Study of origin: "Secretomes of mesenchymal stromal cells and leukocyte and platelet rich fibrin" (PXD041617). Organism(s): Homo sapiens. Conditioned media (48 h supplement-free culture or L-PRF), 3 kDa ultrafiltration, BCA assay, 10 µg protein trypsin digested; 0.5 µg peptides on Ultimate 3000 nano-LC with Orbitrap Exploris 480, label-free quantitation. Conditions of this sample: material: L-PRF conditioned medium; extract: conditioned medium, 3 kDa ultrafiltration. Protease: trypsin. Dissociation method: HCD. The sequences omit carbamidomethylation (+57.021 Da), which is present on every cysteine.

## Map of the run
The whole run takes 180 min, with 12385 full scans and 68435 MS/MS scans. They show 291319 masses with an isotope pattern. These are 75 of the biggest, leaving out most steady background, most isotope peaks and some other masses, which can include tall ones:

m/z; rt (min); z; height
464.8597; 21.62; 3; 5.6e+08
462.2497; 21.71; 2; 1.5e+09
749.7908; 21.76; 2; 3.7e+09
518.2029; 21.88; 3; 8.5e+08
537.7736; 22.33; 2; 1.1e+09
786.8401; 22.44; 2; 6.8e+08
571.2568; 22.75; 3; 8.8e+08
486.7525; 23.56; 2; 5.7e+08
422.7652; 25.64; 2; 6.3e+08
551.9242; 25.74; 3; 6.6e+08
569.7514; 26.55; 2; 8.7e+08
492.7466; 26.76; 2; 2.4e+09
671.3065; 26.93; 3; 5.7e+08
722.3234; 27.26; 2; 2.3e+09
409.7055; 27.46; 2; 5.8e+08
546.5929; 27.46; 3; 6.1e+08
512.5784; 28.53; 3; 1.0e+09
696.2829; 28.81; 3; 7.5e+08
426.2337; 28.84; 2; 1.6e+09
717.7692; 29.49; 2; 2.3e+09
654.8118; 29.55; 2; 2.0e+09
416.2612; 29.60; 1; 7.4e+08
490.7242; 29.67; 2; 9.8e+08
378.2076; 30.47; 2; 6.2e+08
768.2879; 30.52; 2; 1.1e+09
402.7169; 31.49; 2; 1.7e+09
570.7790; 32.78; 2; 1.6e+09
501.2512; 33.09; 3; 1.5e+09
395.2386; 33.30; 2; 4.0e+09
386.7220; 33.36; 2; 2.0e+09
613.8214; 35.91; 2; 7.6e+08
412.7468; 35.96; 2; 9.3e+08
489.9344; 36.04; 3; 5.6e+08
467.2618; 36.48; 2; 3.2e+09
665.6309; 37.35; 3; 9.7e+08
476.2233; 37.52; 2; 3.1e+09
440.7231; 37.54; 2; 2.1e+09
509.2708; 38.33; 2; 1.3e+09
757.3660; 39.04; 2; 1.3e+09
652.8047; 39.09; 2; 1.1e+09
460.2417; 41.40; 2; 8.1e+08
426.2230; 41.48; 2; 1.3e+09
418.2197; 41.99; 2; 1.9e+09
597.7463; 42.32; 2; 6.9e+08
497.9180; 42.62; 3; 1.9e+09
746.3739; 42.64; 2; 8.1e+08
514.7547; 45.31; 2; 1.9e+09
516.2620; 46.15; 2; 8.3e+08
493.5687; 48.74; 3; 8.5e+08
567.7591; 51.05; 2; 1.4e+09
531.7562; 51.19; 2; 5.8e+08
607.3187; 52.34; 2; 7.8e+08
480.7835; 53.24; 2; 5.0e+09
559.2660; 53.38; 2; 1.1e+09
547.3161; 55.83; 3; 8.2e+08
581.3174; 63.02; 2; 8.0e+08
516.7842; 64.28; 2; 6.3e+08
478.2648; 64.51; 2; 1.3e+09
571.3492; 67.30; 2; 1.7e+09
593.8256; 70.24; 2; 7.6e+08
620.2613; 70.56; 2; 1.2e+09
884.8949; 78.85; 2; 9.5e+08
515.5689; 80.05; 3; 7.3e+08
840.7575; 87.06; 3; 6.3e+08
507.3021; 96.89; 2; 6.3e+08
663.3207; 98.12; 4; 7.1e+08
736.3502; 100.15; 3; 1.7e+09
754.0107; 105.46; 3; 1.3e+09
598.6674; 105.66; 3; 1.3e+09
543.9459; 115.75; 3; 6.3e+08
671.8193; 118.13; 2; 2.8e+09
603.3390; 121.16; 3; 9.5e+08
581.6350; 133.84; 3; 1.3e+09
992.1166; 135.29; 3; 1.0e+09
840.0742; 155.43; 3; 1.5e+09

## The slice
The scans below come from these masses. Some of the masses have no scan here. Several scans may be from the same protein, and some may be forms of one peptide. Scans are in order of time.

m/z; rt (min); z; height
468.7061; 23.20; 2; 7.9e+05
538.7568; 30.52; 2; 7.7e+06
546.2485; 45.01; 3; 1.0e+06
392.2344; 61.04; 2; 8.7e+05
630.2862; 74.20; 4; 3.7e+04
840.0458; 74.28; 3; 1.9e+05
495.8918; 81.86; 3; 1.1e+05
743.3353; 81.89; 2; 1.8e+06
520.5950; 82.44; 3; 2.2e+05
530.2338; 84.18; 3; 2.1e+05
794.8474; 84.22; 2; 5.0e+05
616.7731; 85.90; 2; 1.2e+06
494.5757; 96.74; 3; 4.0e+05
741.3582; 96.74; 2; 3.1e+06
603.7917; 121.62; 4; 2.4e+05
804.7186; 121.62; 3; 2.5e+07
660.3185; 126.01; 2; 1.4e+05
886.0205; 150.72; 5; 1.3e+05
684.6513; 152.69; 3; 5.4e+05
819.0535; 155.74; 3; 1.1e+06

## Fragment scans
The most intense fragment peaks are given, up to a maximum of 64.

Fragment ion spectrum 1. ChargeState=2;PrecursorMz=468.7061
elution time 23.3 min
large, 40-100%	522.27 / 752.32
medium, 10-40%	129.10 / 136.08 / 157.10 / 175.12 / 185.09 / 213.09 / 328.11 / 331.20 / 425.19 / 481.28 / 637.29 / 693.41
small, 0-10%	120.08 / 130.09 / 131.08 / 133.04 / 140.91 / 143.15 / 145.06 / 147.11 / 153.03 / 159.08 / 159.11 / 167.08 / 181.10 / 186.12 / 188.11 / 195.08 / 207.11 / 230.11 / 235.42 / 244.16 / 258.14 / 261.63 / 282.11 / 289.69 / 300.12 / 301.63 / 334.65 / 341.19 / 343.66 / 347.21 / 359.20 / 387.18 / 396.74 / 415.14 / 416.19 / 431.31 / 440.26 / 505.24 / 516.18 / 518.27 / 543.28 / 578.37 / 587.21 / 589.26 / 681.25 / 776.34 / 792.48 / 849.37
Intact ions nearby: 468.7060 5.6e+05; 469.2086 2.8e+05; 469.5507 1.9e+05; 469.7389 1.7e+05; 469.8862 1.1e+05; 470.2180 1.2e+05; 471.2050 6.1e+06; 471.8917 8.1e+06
Putative IDs:
1. SPDDPSRY - 0.95
Interpreted peaks: 522.27 -> y4, 261.63 -> y4^2, 637.29 -> y5, 752.32 -> y6, 849.37 -> y7, 425.19 -> y7^2, 185.09 -> b2, 300.12 -> b3, 415.14 -> b4, 505.24 -> y4-17, 416.19 -> y7-18^2, 167.08 -> b2-18, 282.11 -> b3-18, 157.10 -> a2, 213.09 -> internal PD, 328.11 -> internal PDD, 341.19 -> internal PSR, 136.08 -> imm Y

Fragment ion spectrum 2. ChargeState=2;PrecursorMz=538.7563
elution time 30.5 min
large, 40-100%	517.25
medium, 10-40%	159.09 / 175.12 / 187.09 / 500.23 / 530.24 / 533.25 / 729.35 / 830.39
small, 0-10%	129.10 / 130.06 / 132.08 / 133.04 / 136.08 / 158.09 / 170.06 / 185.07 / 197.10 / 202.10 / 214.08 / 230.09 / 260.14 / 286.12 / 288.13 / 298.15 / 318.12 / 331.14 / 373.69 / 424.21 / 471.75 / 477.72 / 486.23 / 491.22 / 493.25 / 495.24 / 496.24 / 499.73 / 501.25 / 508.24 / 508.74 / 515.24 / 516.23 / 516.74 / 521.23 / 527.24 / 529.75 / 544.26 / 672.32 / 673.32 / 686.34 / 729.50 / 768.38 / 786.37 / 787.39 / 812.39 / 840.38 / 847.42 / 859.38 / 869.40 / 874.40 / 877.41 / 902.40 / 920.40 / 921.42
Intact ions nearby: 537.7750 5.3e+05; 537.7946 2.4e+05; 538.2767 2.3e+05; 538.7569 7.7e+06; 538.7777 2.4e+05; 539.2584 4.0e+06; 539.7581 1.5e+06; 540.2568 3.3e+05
Putative IDs:
1. [Carbamyl]-WTGRPTCR - 0.90
Interpreted peaks: 175.12 -> y1, 533.25 -> y4, 373.69 -> y6^2, 847.42 -> y7, 424.21 -> y7^2, 230.09 -> b1, 331.14 -> b2, 544.26 -> b4, 902.40 -> b7, 158.09 -> y1-17, 318.12 -> y2-17, 515.24 -> y4-18, 672.32 -> y5-17, 729.35 -> y6-17, 830.39 -> y7-17, 527.24 -> b4-17, 202.10 -> a1, 874.40 -> a7, 529.75 -> prec-18^2, 530.24 -> prec-17^2, 133.04 -> imm C(cam), 159.09 -> imm W

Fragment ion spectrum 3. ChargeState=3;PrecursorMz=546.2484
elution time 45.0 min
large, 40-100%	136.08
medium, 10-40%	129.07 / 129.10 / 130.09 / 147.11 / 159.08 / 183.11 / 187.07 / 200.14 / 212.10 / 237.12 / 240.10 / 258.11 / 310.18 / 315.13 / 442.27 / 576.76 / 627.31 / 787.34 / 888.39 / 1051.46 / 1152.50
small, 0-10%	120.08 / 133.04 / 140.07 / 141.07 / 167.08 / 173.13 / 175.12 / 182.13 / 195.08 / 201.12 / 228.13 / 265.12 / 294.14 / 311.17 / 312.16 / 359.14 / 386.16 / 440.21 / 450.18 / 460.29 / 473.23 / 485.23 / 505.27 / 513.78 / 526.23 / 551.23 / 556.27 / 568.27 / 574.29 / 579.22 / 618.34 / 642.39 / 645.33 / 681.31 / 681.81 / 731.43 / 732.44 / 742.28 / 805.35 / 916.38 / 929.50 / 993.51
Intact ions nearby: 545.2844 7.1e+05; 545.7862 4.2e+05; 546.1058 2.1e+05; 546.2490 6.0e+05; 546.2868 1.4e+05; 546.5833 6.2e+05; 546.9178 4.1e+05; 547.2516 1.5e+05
Putative IDs: not identified

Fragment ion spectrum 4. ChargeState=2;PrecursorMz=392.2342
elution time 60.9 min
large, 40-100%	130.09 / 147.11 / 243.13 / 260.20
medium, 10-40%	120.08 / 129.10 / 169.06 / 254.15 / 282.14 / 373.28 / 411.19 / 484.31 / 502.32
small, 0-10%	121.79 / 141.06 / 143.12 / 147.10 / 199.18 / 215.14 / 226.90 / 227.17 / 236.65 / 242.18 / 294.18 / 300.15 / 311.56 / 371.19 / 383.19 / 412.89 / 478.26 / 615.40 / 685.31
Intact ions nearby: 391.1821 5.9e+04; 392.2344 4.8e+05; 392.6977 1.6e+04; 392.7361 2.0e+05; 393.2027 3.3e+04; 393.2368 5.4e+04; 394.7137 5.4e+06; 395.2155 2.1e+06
Putative IDs:
1. [Glu->pyro-Glu]-EGLELLK - 0.75
Interpreted peaks: 147.11 -> y1, 260.20 -> y2, 373.28 -> y3, 502.32 -> y4, 615.40 -> y5, 169.06 -> b2, 282.14 -> b3, 411.19 -> b4, 129.10 -> y1-18, 130.09 -> y1-17, 242.18 -> y2-18, 484.31 -> y4-18, 141.06 -> a2, 254.15 -> a3, 383.19 -> a4, 215.14 -> internal LE-28, 243.13 -> internal LE, 300.15 -> internal GLE

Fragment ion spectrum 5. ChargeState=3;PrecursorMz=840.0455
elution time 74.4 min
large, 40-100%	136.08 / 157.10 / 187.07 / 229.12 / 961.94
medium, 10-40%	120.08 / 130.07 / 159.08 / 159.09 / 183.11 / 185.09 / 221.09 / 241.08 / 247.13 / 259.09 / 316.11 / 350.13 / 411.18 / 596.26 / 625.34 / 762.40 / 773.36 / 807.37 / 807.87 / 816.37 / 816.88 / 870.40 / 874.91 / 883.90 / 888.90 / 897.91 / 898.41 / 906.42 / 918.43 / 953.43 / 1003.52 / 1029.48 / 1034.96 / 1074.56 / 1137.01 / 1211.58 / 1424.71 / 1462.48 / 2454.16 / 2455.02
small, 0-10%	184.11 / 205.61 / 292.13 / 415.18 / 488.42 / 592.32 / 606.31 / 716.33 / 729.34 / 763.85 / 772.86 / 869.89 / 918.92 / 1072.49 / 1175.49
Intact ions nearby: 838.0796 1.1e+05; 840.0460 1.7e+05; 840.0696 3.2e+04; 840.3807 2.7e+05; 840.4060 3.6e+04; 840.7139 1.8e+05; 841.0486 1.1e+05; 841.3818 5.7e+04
Putative IDs:
1. SPPEISHGVVAHMSDSYQYGEEV - 0.90
Interpreted peaks: 247.13 -> y2, 596.26 -> y5, 185.09 -> b2, 411.18 -> b4, 1003.52 -> b10, 1074.56 -> b11, 606.31 -> b12^2, 772.86 -> b15^2, 816.37 -> b16^2, 897.91 -> b17^2, 961.94 -> b18^2, 229.12 -> y2-18, 415.18 -> y4-18, 763.85 -> b15-18^2, 807.37 -> b16-18^2, 888.90 -> b17-18^2, 953.43 -> b18-17^2, 1034.96 -> b19-17^2, 157.10 -> a2, 159.08 -> internal GE-28, 187.07 -> internal GE, 221.09 -> internal YG, 241.08 -> internal EE-18, 259.09 -> internal EE, 292.13 -> internal YQ, 316.11 -> internal GEE, 350.13 -> internal YGE, 136.08 -> imm Y, 773.36 -> b15^2 isotope, 807.87 -> b16-18^2 isotope, 816.88 -> b16^2 isotope

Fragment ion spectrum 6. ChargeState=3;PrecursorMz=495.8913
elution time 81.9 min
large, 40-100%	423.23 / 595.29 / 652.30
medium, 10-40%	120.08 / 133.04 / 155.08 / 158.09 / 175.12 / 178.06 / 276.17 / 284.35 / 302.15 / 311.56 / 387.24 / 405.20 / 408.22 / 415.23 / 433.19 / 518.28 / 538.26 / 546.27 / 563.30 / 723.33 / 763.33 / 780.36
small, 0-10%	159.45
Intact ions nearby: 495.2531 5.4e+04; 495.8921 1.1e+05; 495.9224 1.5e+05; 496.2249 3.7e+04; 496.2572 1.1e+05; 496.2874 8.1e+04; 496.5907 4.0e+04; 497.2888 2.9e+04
Putative IDs:
1. IPGFMCQGGDFTR - 0.99
Interpreted peaks: 175.12 -> y1, 276.17 -> y2, 423.23 -> y3, 538.26 -> y4, 595.29 -> y5, 652.30 -> y6, 780.36 -> y7, 415.23 -> b4, 546.27 -> b5, 158.09 -> y1-17, 763.33 -> y7-17, 387.24 -> a4, 155.08 -> internal PG, 302.15 -> internal PGF, 433.19 -> internal PGFM, 120.08 -> imm F, 133.04 -> imm C(cam)

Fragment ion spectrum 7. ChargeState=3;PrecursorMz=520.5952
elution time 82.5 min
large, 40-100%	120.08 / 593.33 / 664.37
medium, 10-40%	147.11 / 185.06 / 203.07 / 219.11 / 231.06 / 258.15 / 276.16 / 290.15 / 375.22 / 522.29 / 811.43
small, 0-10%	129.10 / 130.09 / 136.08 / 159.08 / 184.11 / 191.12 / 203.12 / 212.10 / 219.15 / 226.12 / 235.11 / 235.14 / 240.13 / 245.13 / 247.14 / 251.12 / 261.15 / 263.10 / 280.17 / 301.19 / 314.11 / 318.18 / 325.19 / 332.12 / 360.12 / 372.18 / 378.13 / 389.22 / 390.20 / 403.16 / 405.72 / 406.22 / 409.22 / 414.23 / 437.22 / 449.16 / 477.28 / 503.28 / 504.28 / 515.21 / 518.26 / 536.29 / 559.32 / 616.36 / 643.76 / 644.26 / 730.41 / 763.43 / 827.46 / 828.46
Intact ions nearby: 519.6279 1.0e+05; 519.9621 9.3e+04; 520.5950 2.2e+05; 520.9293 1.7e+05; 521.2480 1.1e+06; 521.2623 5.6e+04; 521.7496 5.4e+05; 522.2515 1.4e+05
Putative IDs:
1. VGDEGGFAPNILENK - 0.98
Interpreted peaks: 147.11 -> y1, 261.15 -> y2, 390.20 -> y3, 503.28 -> y4, 616.36 -> y5, 730.41 -> y6, 827.46 -> y7, 414.23 -> y7^2, 515.21 -> b6, 130.09 -> y1-17, 372.18 -> y3-18, 405.72 -> y7-17^2, 644.26 -> b7-18, 129.10 -> a2, 325.19 -> internal PNI, 120.08 -> imm F

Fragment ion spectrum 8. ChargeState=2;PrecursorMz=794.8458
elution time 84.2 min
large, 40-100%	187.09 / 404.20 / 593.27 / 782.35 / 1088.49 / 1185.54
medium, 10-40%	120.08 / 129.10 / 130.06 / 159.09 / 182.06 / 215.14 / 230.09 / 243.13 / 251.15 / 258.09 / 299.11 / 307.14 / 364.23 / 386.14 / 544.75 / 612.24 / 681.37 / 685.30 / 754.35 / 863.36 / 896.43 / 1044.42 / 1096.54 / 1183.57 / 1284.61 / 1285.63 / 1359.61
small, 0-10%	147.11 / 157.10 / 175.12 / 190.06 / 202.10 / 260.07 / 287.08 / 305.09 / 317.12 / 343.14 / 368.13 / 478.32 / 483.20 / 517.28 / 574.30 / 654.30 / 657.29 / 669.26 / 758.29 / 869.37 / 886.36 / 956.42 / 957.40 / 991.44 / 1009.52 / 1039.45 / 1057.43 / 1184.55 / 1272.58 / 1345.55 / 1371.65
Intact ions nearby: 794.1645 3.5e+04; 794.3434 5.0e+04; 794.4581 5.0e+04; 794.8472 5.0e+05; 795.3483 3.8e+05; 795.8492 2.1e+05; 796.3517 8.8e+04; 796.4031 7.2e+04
Putative IDs:
1. [Carbamyl]-WSSPPQCEGLPCK - 0.90
Interpreted peaks: 147.11 -> y1, 307.14 -> y2, 404.20 -> y3, 517.28 -> y4, 574.30 -> y5, 863.36 -> y7, 991.44 -> y8, 1088.49 -> y9, 544.75 -> y9^2, 1185.54 -> y10, 593.27 -> y10^2, 1272.58 -> y11, 1359.61 -> y12, 230.09 -> b1, 317.12 -> b2, 886.36 -> b7, 129.10 -> y1-18, 299.11 -> b2-18, 386.14 -> b3-18, 483.20 -> b4-18, 202.10 -> a1, 258.09 -> internal PC, 612.24 -> internal PPQCE, 669.26 -> internal PPQCEG, 685.30 -> internal PQCEGL, 159.09 -> imm W

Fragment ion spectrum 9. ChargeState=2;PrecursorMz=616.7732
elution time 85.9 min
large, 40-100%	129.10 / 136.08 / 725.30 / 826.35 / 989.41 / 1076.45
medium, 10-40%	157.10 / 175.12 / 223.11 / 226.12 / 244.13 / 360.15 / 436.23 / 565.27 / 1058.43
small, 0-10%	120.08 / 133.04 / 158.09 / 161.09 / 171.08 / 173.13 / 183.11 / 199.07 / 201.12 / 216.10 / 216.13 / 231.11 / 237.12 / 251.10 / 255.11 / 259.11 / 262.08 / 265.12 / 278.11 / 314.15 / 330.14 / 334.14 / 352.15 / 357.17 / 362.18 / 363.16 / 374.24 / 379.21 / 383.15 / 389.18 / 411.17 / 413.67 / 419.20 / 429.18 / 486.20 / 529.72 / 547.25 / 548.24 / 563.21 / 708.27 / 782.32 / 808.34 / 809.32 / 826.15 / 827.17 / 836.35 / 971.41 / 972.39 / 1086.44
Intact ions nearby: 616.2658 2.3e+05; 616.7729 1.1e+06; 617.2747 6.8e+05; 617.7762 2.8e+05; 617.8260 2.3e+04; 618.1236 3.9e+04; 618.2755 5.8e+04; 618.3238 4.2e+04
Putative IDs:
1. [Carbamyl]-LSYTCEGGFR - 0.85
Interpreted peaks: 175.12 -> y1, 379.21 -> y3, 436.23 -> y4, 565.27 -> y5, 725.30 -> y6, 363.16 -> y6^2, 826.35 -> y7, 413.67 -> y7^2, 989.41 -> y8, 1076.45 -> y9, 157.10 -> b1, 244.13 -> b2, 1058.43 -> b9, 158.09 -> y1-17, 362.18 -> y3-17, 419.20 -> y4-17, 708.27 -> y6-17, 808.34 -> y7-18, 809.32 -> y7-17, 971.41 -> y8-18, 972.39 -> y8-17, 486.20 -> y8-18^2, 529.72 -> y9-18^2, 226.12 -> b2-18, 389.18 -> b3-18, 129.10 -> a1, 216.13 -> a2, 223.11 -> internal SY-28, 237.12 -> internal YT-28, 251.10 -> internal SY, 262.08 -> internal TC, 265.12 -> internal YT, 334.14 -> internal SYT-18, 352.15 -> internal SYT, 120.08 -> imm F, 133.04 -> imm C(cam), 136.08 -> imm Y

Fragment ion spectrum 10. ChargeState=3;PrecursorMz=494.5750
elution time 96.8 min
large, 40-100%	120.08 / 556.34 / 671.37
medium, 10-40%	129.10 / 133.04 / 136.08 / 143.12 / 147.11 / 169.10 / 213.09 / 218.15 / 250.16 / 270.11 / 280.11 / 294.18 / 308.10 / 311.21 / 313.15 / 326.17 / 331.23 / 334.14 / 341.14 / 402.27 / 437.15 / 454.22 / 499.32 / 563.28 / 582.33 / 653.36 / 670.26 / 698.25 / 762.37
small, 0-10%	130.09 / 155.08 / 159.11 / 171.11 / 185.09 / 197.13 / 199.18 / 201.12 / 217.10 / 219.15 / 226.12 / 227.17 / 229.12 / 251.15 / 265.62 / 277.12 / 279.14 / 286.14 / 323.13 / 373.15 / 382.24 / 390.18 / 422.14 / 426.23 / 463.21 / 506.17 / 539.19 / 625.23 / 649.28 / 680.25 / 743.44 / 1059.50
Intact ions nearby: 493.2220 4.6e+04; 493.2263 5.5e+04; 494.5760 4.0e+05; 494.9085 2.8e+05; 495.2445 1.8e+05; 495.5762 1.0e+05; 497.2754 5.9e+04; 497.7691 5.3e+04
Putative IDs:
1. CFEGFGIDGPAIAK - 0.99
Interpreted peaks: 147.11 -> y1, 218.15 -> y2, 331.23 -> y3, 402.27 -> y4, 499.32 -> y5, 250.16 -> y5^2, 556.34 -> y6, 671.37 -> y7, 308.10 -> b2, 437.15 -> b3, 698.25 -> b6, 129.10 -> y1-18, 130.09 -> y1-17, 201.12 -> y2-17, 653.36 -> y7-18, 680.25 -> b6-18, 133.04 -> a1, 280.11 -> a2, 670.26 -> a6, 143.12 -> internal GI-28, 169.10 -> internal PA, 171.11 -> internal GI, 226.12 -> internal GPA, 229.12 -> internal ID, 270.11 -> internal DGP, 277.12 -> internal FE, 286.14 -> internal GID, 334.14 -> internal FEG, 341.14 -> internal DGPA, 120.08 -> imm F

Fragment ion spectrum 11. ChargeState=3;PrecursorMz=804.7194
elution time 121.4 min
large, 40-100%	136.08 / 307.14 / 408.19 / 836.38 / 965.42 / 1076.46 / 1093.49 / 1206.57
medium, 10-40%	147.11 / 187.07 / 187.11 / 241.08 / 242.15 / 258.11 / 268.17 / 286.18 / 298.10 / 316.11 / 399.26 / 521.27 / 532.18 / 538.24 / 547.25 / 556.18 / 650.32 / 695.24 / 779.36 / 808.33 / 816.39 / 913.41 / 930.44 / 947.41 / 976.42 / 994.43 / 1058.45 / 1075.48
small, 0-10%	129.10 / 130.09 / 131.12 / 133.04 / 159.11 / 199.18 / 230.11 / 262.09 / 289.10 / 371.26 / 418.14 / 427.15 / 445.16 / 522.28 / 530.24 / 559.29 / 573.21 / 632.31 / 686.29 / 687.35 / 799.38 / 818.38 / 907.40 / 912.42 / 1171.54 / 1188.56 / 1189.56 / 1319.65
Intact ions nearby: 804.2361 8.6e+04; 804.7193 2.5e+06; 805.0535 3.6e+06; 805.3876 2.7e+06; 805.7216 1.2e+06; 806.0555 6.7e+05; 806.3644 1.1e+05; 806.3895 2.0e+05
Putative IDs:
1. VSVLCQENYLIQEGEEITCK - 0.99
Interpreted peaks: 147.11 -> y1, 307.14 -> y2, 408.19 -> y3, 521.27 -> y4, 650.32 -> y5, 779.36 -> y6, 836.38 -> y7, 965.42 -> y8, 547.25 -> y9^2, 187.11 -> b2, 286.18 -> b3, 399.26 -> b4, 559.29 -> b5, 687.35 -> b6, 816.39 -> b7, 930.44 -> b8, 1093.49 -> b9, 129.10 -> y1-18, 130.09 -> y1-17, 632.31 -> y5-18, 818.38 -> y7-18, 947.41 -> y8-18, 538.24 -> y9-18^2, 268.17 -> b3-18, 912.42 -> b8-18, 913.41 -> b8-17, 1075.48 -> b9-18, 1076.46 -> b9-17, 1188.56 -> b10-18, 1189.56 -> b10-17, 159.11 -> a2, 1206.57 -> prec^2, 187.07 -> internal EG, 230.11 -> internal QE-28, 242.15 -> internal IQ, 258.11 -> internal QE, 262.09 -> internal TC, 289.10 -> internal CQ, 298.10 -> internal EGE-18, 316.11 -> internal EGE, 418.14 -> internal CQE, 445.16 -> internal EGEE, 532.18 -> internal CQEN, 133.04 -> imm C(cam), 136.08 -> imm Y

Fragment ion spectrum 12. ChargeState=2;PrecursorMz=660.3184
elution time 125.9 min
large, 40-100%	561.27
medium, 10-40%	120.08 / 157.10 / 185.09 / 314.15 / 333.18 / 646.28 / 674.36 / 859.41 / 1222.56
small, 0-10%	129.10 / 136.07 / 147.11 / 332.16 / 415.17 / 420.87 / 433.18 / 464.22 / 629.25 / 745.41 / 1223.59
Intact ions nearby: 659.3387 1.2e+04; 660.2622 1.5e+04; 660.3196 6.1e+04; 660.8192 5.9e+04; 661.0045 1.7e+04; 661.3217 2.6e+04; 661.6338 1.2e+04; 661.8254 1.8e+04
Putative IDs:
1. PSFENAIPMGEK - 0.99
Interpreted peaks: 147.11 -> y1, 333.18 -> y3, 464.22 -> y4, 561.27 -> y5, 674.36 -> y6, 1222.56 -> y11, 185.09 -> b2, 332.16 -> b3, 646.28 -> b6, 129.10 -> y1-18, 314.15 -> b3-18, 629.25 -> b6-17, 157.10 -> a2, 415.17 -> internal PMGE, 120.08 -> imm F

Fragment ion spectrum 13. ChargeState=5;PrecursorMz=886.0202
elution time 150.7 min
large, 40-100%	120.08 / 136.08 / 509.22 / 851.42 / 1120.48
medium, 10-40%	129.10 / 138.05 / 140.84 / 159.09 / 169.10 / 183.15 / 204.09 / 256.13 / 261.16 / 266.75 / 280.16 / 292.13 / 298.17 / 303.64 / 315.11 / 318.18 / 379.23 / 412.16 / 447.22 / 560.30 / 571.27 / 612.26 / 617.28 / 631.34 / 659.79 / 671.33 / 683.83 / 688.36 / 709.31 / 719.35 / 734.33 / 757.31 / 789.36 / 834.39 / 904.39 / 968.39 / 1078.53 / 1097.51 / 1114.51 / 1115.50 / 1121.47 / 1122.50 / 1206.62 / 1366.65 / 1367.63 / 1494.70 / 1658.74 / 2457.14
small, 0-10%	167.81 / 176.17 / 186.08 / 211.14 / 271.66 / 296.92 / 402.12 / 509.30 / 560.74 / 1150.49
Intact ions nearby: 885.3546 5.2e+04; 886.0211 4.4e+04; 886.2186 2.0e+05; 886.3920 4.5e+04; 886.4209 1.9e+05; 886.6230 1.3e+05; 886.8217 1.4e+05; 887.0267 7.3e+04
Putative IDs:
1. CGPPPPIDNGDITSFPLSVYAPASSVEYQCQNLYQLEGNK - 0.90
Interpreted peaks: 261.16 -> y2, 318.18 -> y3, 447.22 -> y4, 560.30 -> y5, 688.36 -> y6, 851.42 -> y7, 1206.62 -> y10, 1366.65 -> y11, 683.83 -> y11^2, 1494.70 -> y12, 1114.51 -> y19^2, 315.11 -> b3, 412.16 -> b4, 509.22 -> b5, 719.35 -> b7, 834.39 -> b8, 1120.48 -> b11, 129.10 -> y1-18, 671.33 -> y6-17, 169.10 -> internal AP, 183.15 -> internal PI-28, 211.14 -> internal PI, 256.13 -> internal PAS, 280.16 -> internal PLS-18, 292.13 -> internal YQ, 298.17 -> internal PLS, 402.12 -> internal DNGD, 571.27 -> internal PASSVE, 612.26 -> internal PIDNGD, 120.08 -> imm F, 136.08 -> imm Y

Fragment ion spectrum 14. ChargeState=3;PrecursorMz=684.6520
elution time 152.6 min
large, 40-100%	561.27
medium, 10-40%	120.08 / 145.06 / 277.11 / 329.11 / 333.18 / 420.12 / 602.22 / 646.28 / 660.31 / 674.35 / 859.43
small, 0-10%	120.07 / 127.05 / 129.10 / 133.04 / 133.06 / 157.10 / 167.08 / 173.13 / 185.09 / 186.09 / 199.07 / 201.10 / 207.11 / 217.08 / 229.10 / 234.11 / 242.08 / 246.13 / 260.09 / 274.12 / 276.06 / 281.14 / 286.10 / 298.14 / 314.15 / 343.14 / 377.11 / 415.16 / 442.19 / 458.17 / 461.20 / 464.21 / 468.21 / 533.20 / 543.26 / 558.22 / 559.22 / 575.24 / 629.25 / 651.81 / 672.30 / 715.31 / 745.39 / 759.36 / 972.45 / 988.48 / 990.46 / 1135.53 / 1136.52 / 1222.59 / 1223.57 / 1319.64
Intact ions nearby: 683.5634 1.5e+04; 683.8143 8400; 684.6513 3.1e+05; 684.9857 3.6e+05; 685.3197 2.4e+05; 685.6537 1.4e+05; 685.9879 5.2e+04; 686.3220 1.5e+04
Compared with scan 12, this peptide measures about 732.31 Da heavier. Shared peaks include that scan's y3, y4, y5, y6 and y11.
Putative IDs:
1. [Carbamyl]-TDCLSLPSFENAIPMGEK - 0.90
Interpreted peaks: 333.18 -> y3, 464.21 -> y4, 561.27 -> y5, 281.14 -> y5^2, 674.35 -> y6, 745.39 -> y7, 859.43 -> y8, 988.48 -> y9, 1135.53 -> y10, 1222.59 -> y11, 1319.64 -> y12, 660.31 -> y12^2, 145.06 -> b1, 260.09 -> b2, 420.12 -> b3, 533.20 -> b4, 129.10 -> y1-18, 543.26 -> y5-18, 651.81 -> y12-17^2, 242.08 -> b2-18, 602.22 -> b5-18, 715.31 -> b6-18, 157.10 -> internal PS-28, 167.08 -> internal PS-18, 185.09 -> internal PS, 186.09 -> internal NA, 201.10 -> internal PM-28, 229.10 -> internal PM, 246.13 -> internal CL-28, 274.12 -> internal CL, 276.06 -> internal DC, 415.16 -> internal PMGE, 461.20 -> internal PSFE, 575.24 -> internal PSFEN, 646.28 -> internal PSFENA, 120.08 -> imm F, 133.04 -> imm C(cam)

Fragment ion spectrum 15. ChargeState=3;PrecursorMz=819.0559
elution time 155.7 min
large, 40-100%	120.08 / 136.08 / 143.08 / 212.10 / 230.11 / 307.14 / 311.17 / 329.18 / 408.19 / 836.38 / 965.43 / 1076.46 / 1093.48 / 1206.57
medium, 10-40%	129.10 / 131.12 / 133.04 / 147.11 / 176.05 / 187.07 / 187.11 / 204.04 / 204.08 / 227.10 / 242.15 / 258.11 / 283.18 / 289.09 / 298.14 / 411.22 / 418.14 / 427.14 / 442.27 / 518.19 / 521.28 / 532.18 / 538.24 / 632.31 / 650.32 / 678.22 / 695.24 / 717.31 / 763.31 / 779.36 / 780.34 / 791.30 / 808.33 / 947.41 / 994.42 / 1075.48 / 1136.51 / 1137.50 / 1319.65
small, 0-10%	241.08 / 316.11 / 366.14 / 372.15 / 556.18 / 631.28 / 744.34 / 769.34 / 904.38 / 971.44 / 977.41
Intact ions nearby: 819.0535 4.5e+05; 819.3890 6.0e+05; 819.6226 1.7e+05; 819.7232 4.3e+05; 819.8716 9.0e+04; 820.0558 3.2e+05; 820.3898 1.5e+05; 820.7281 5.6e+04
Compared with scan 11, this peptide measures about 43.01 Da heavier. Shared peaks include that scan's y1, y2, y3, y4, y5, y6, y7 and y8. Shifted by that mass: scan 11's b2 to 230.11, b3 to 329.18, b4 to 442.27, b9 to 1136.51.
Putative IDs:
1. [Carbamyl]-VSVLCQENYLIQEGEEITCK - 0.90
Interpreted peaks: 147.11 -> y1, 307.14 -> y2, 408.19 -> y3, 521.28 -> y4, 650.32 -> y5, 779.36 -> y6, 836.38 -> y7, 965.43 -> y8, 1093.48 -> y9, 1206.57 -> y10, 1319.65 -> y11, 143.08 -> b1, 230.11 -> b2, 329.18 -> b3, 442.27 -> b4, 1136.51 -> b9, 129.10 -> y1-18, 632.31 -> y5-18, 947.41 -> y8-18, 1075.48 -> y9-18, 1076.46 -> y9-17, 538.24 -> y9-18^2, 212.10 -> b2-18, 311.17 -> b3-18, 187.07 -> internal EG, 187.11 -> internal SV, 242.15 -> internal IQ, 258.11 -> internal QE, 289.09 -> internal CQ, 316.11 -> internal EGE, 372.15 -> internal QEN, 418.14 -> internal CQE, 532.18 -> internal CQEN, 133.04 -> imm C(cam), 136.08 -> imm Y

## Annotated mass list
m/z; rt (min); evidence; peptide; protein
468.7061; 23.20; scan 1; SPDDPSRY; ENO1
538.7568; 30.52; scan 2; [Carbamyl]-WTGRPTCR; CFH
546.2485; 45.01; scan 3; unknown; -
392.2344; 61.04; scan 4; [Glu->pyro-Glu]-EGLELLK (uncertain); ENO1 (or a close relative), if the peptide is right
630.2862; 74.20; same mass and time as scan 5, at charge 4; SPPEISHGVVAHMSDSYQYGEEV; CFH
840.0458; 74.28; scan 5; SPPEISHGVVAHMSDSYQYGEEV; CFH
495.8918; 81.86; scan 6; IPGFMCQGGDFTR; PPIA (or a close relative)
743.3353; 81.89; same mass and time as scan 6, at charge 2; IPGFMCQGGDFTR; PPIA (or a close relative)
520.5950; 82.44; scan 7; VGDEGGFAPNILENK; ENO1
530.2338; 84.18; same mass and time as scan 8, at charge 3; [Carbamyl]-WSSPPQCEGLPCK; CFH
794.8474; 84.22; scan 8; [Carbamyl]-WSSPPQCEGLPCK; CFH
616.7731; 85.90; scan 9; [Carbamyl]-LSYTCEGGFR; CFH
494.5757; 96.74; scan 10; CFEGFGIDGPAIAK; CFH
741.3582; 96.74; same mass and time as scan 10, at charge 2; CFEGFGIDGPAIAK; CFH
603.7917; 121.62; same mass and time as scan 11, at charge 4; VSVLCQENYLIQEGEEITCK; CFH
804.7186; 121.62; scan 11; VSVLCQENYLIQEGEEITCK; CFH
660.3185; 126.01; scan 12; PSFENAIPMGEK; CFH
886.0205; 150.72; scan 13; CGPPPPIDNGDITSFPLSVYAPASSVEYQCQNLYQLEGNK; CFH (or a close relative)
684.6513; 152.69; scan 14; [Carbamyl]-TDCLSLPSFENAIPMGEK; CFH
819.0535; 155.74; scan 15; [Carbamyl]-VSVLCQENYLIQEGEEITCK; CFH

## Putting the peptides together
- Scans 1 and 7: 2 peptides of Alpha-enolase (ENO1, P06733). These scans cover residues 207-221 and 263-270 of its 434 residues. Scan 4 may belong here too.
- Scans 2, 5, 8, 9, 10, 11, 12, 13, 14 and 15: 9 peptides of Complement factor H (CFH, P08603). These scans cover residues 835-854, 897-906, 920-955, 959-972, 987-1004, 1037-1044 and 1109-1148 of its 1231 residues. 1 of the peptides could also come from a close relative.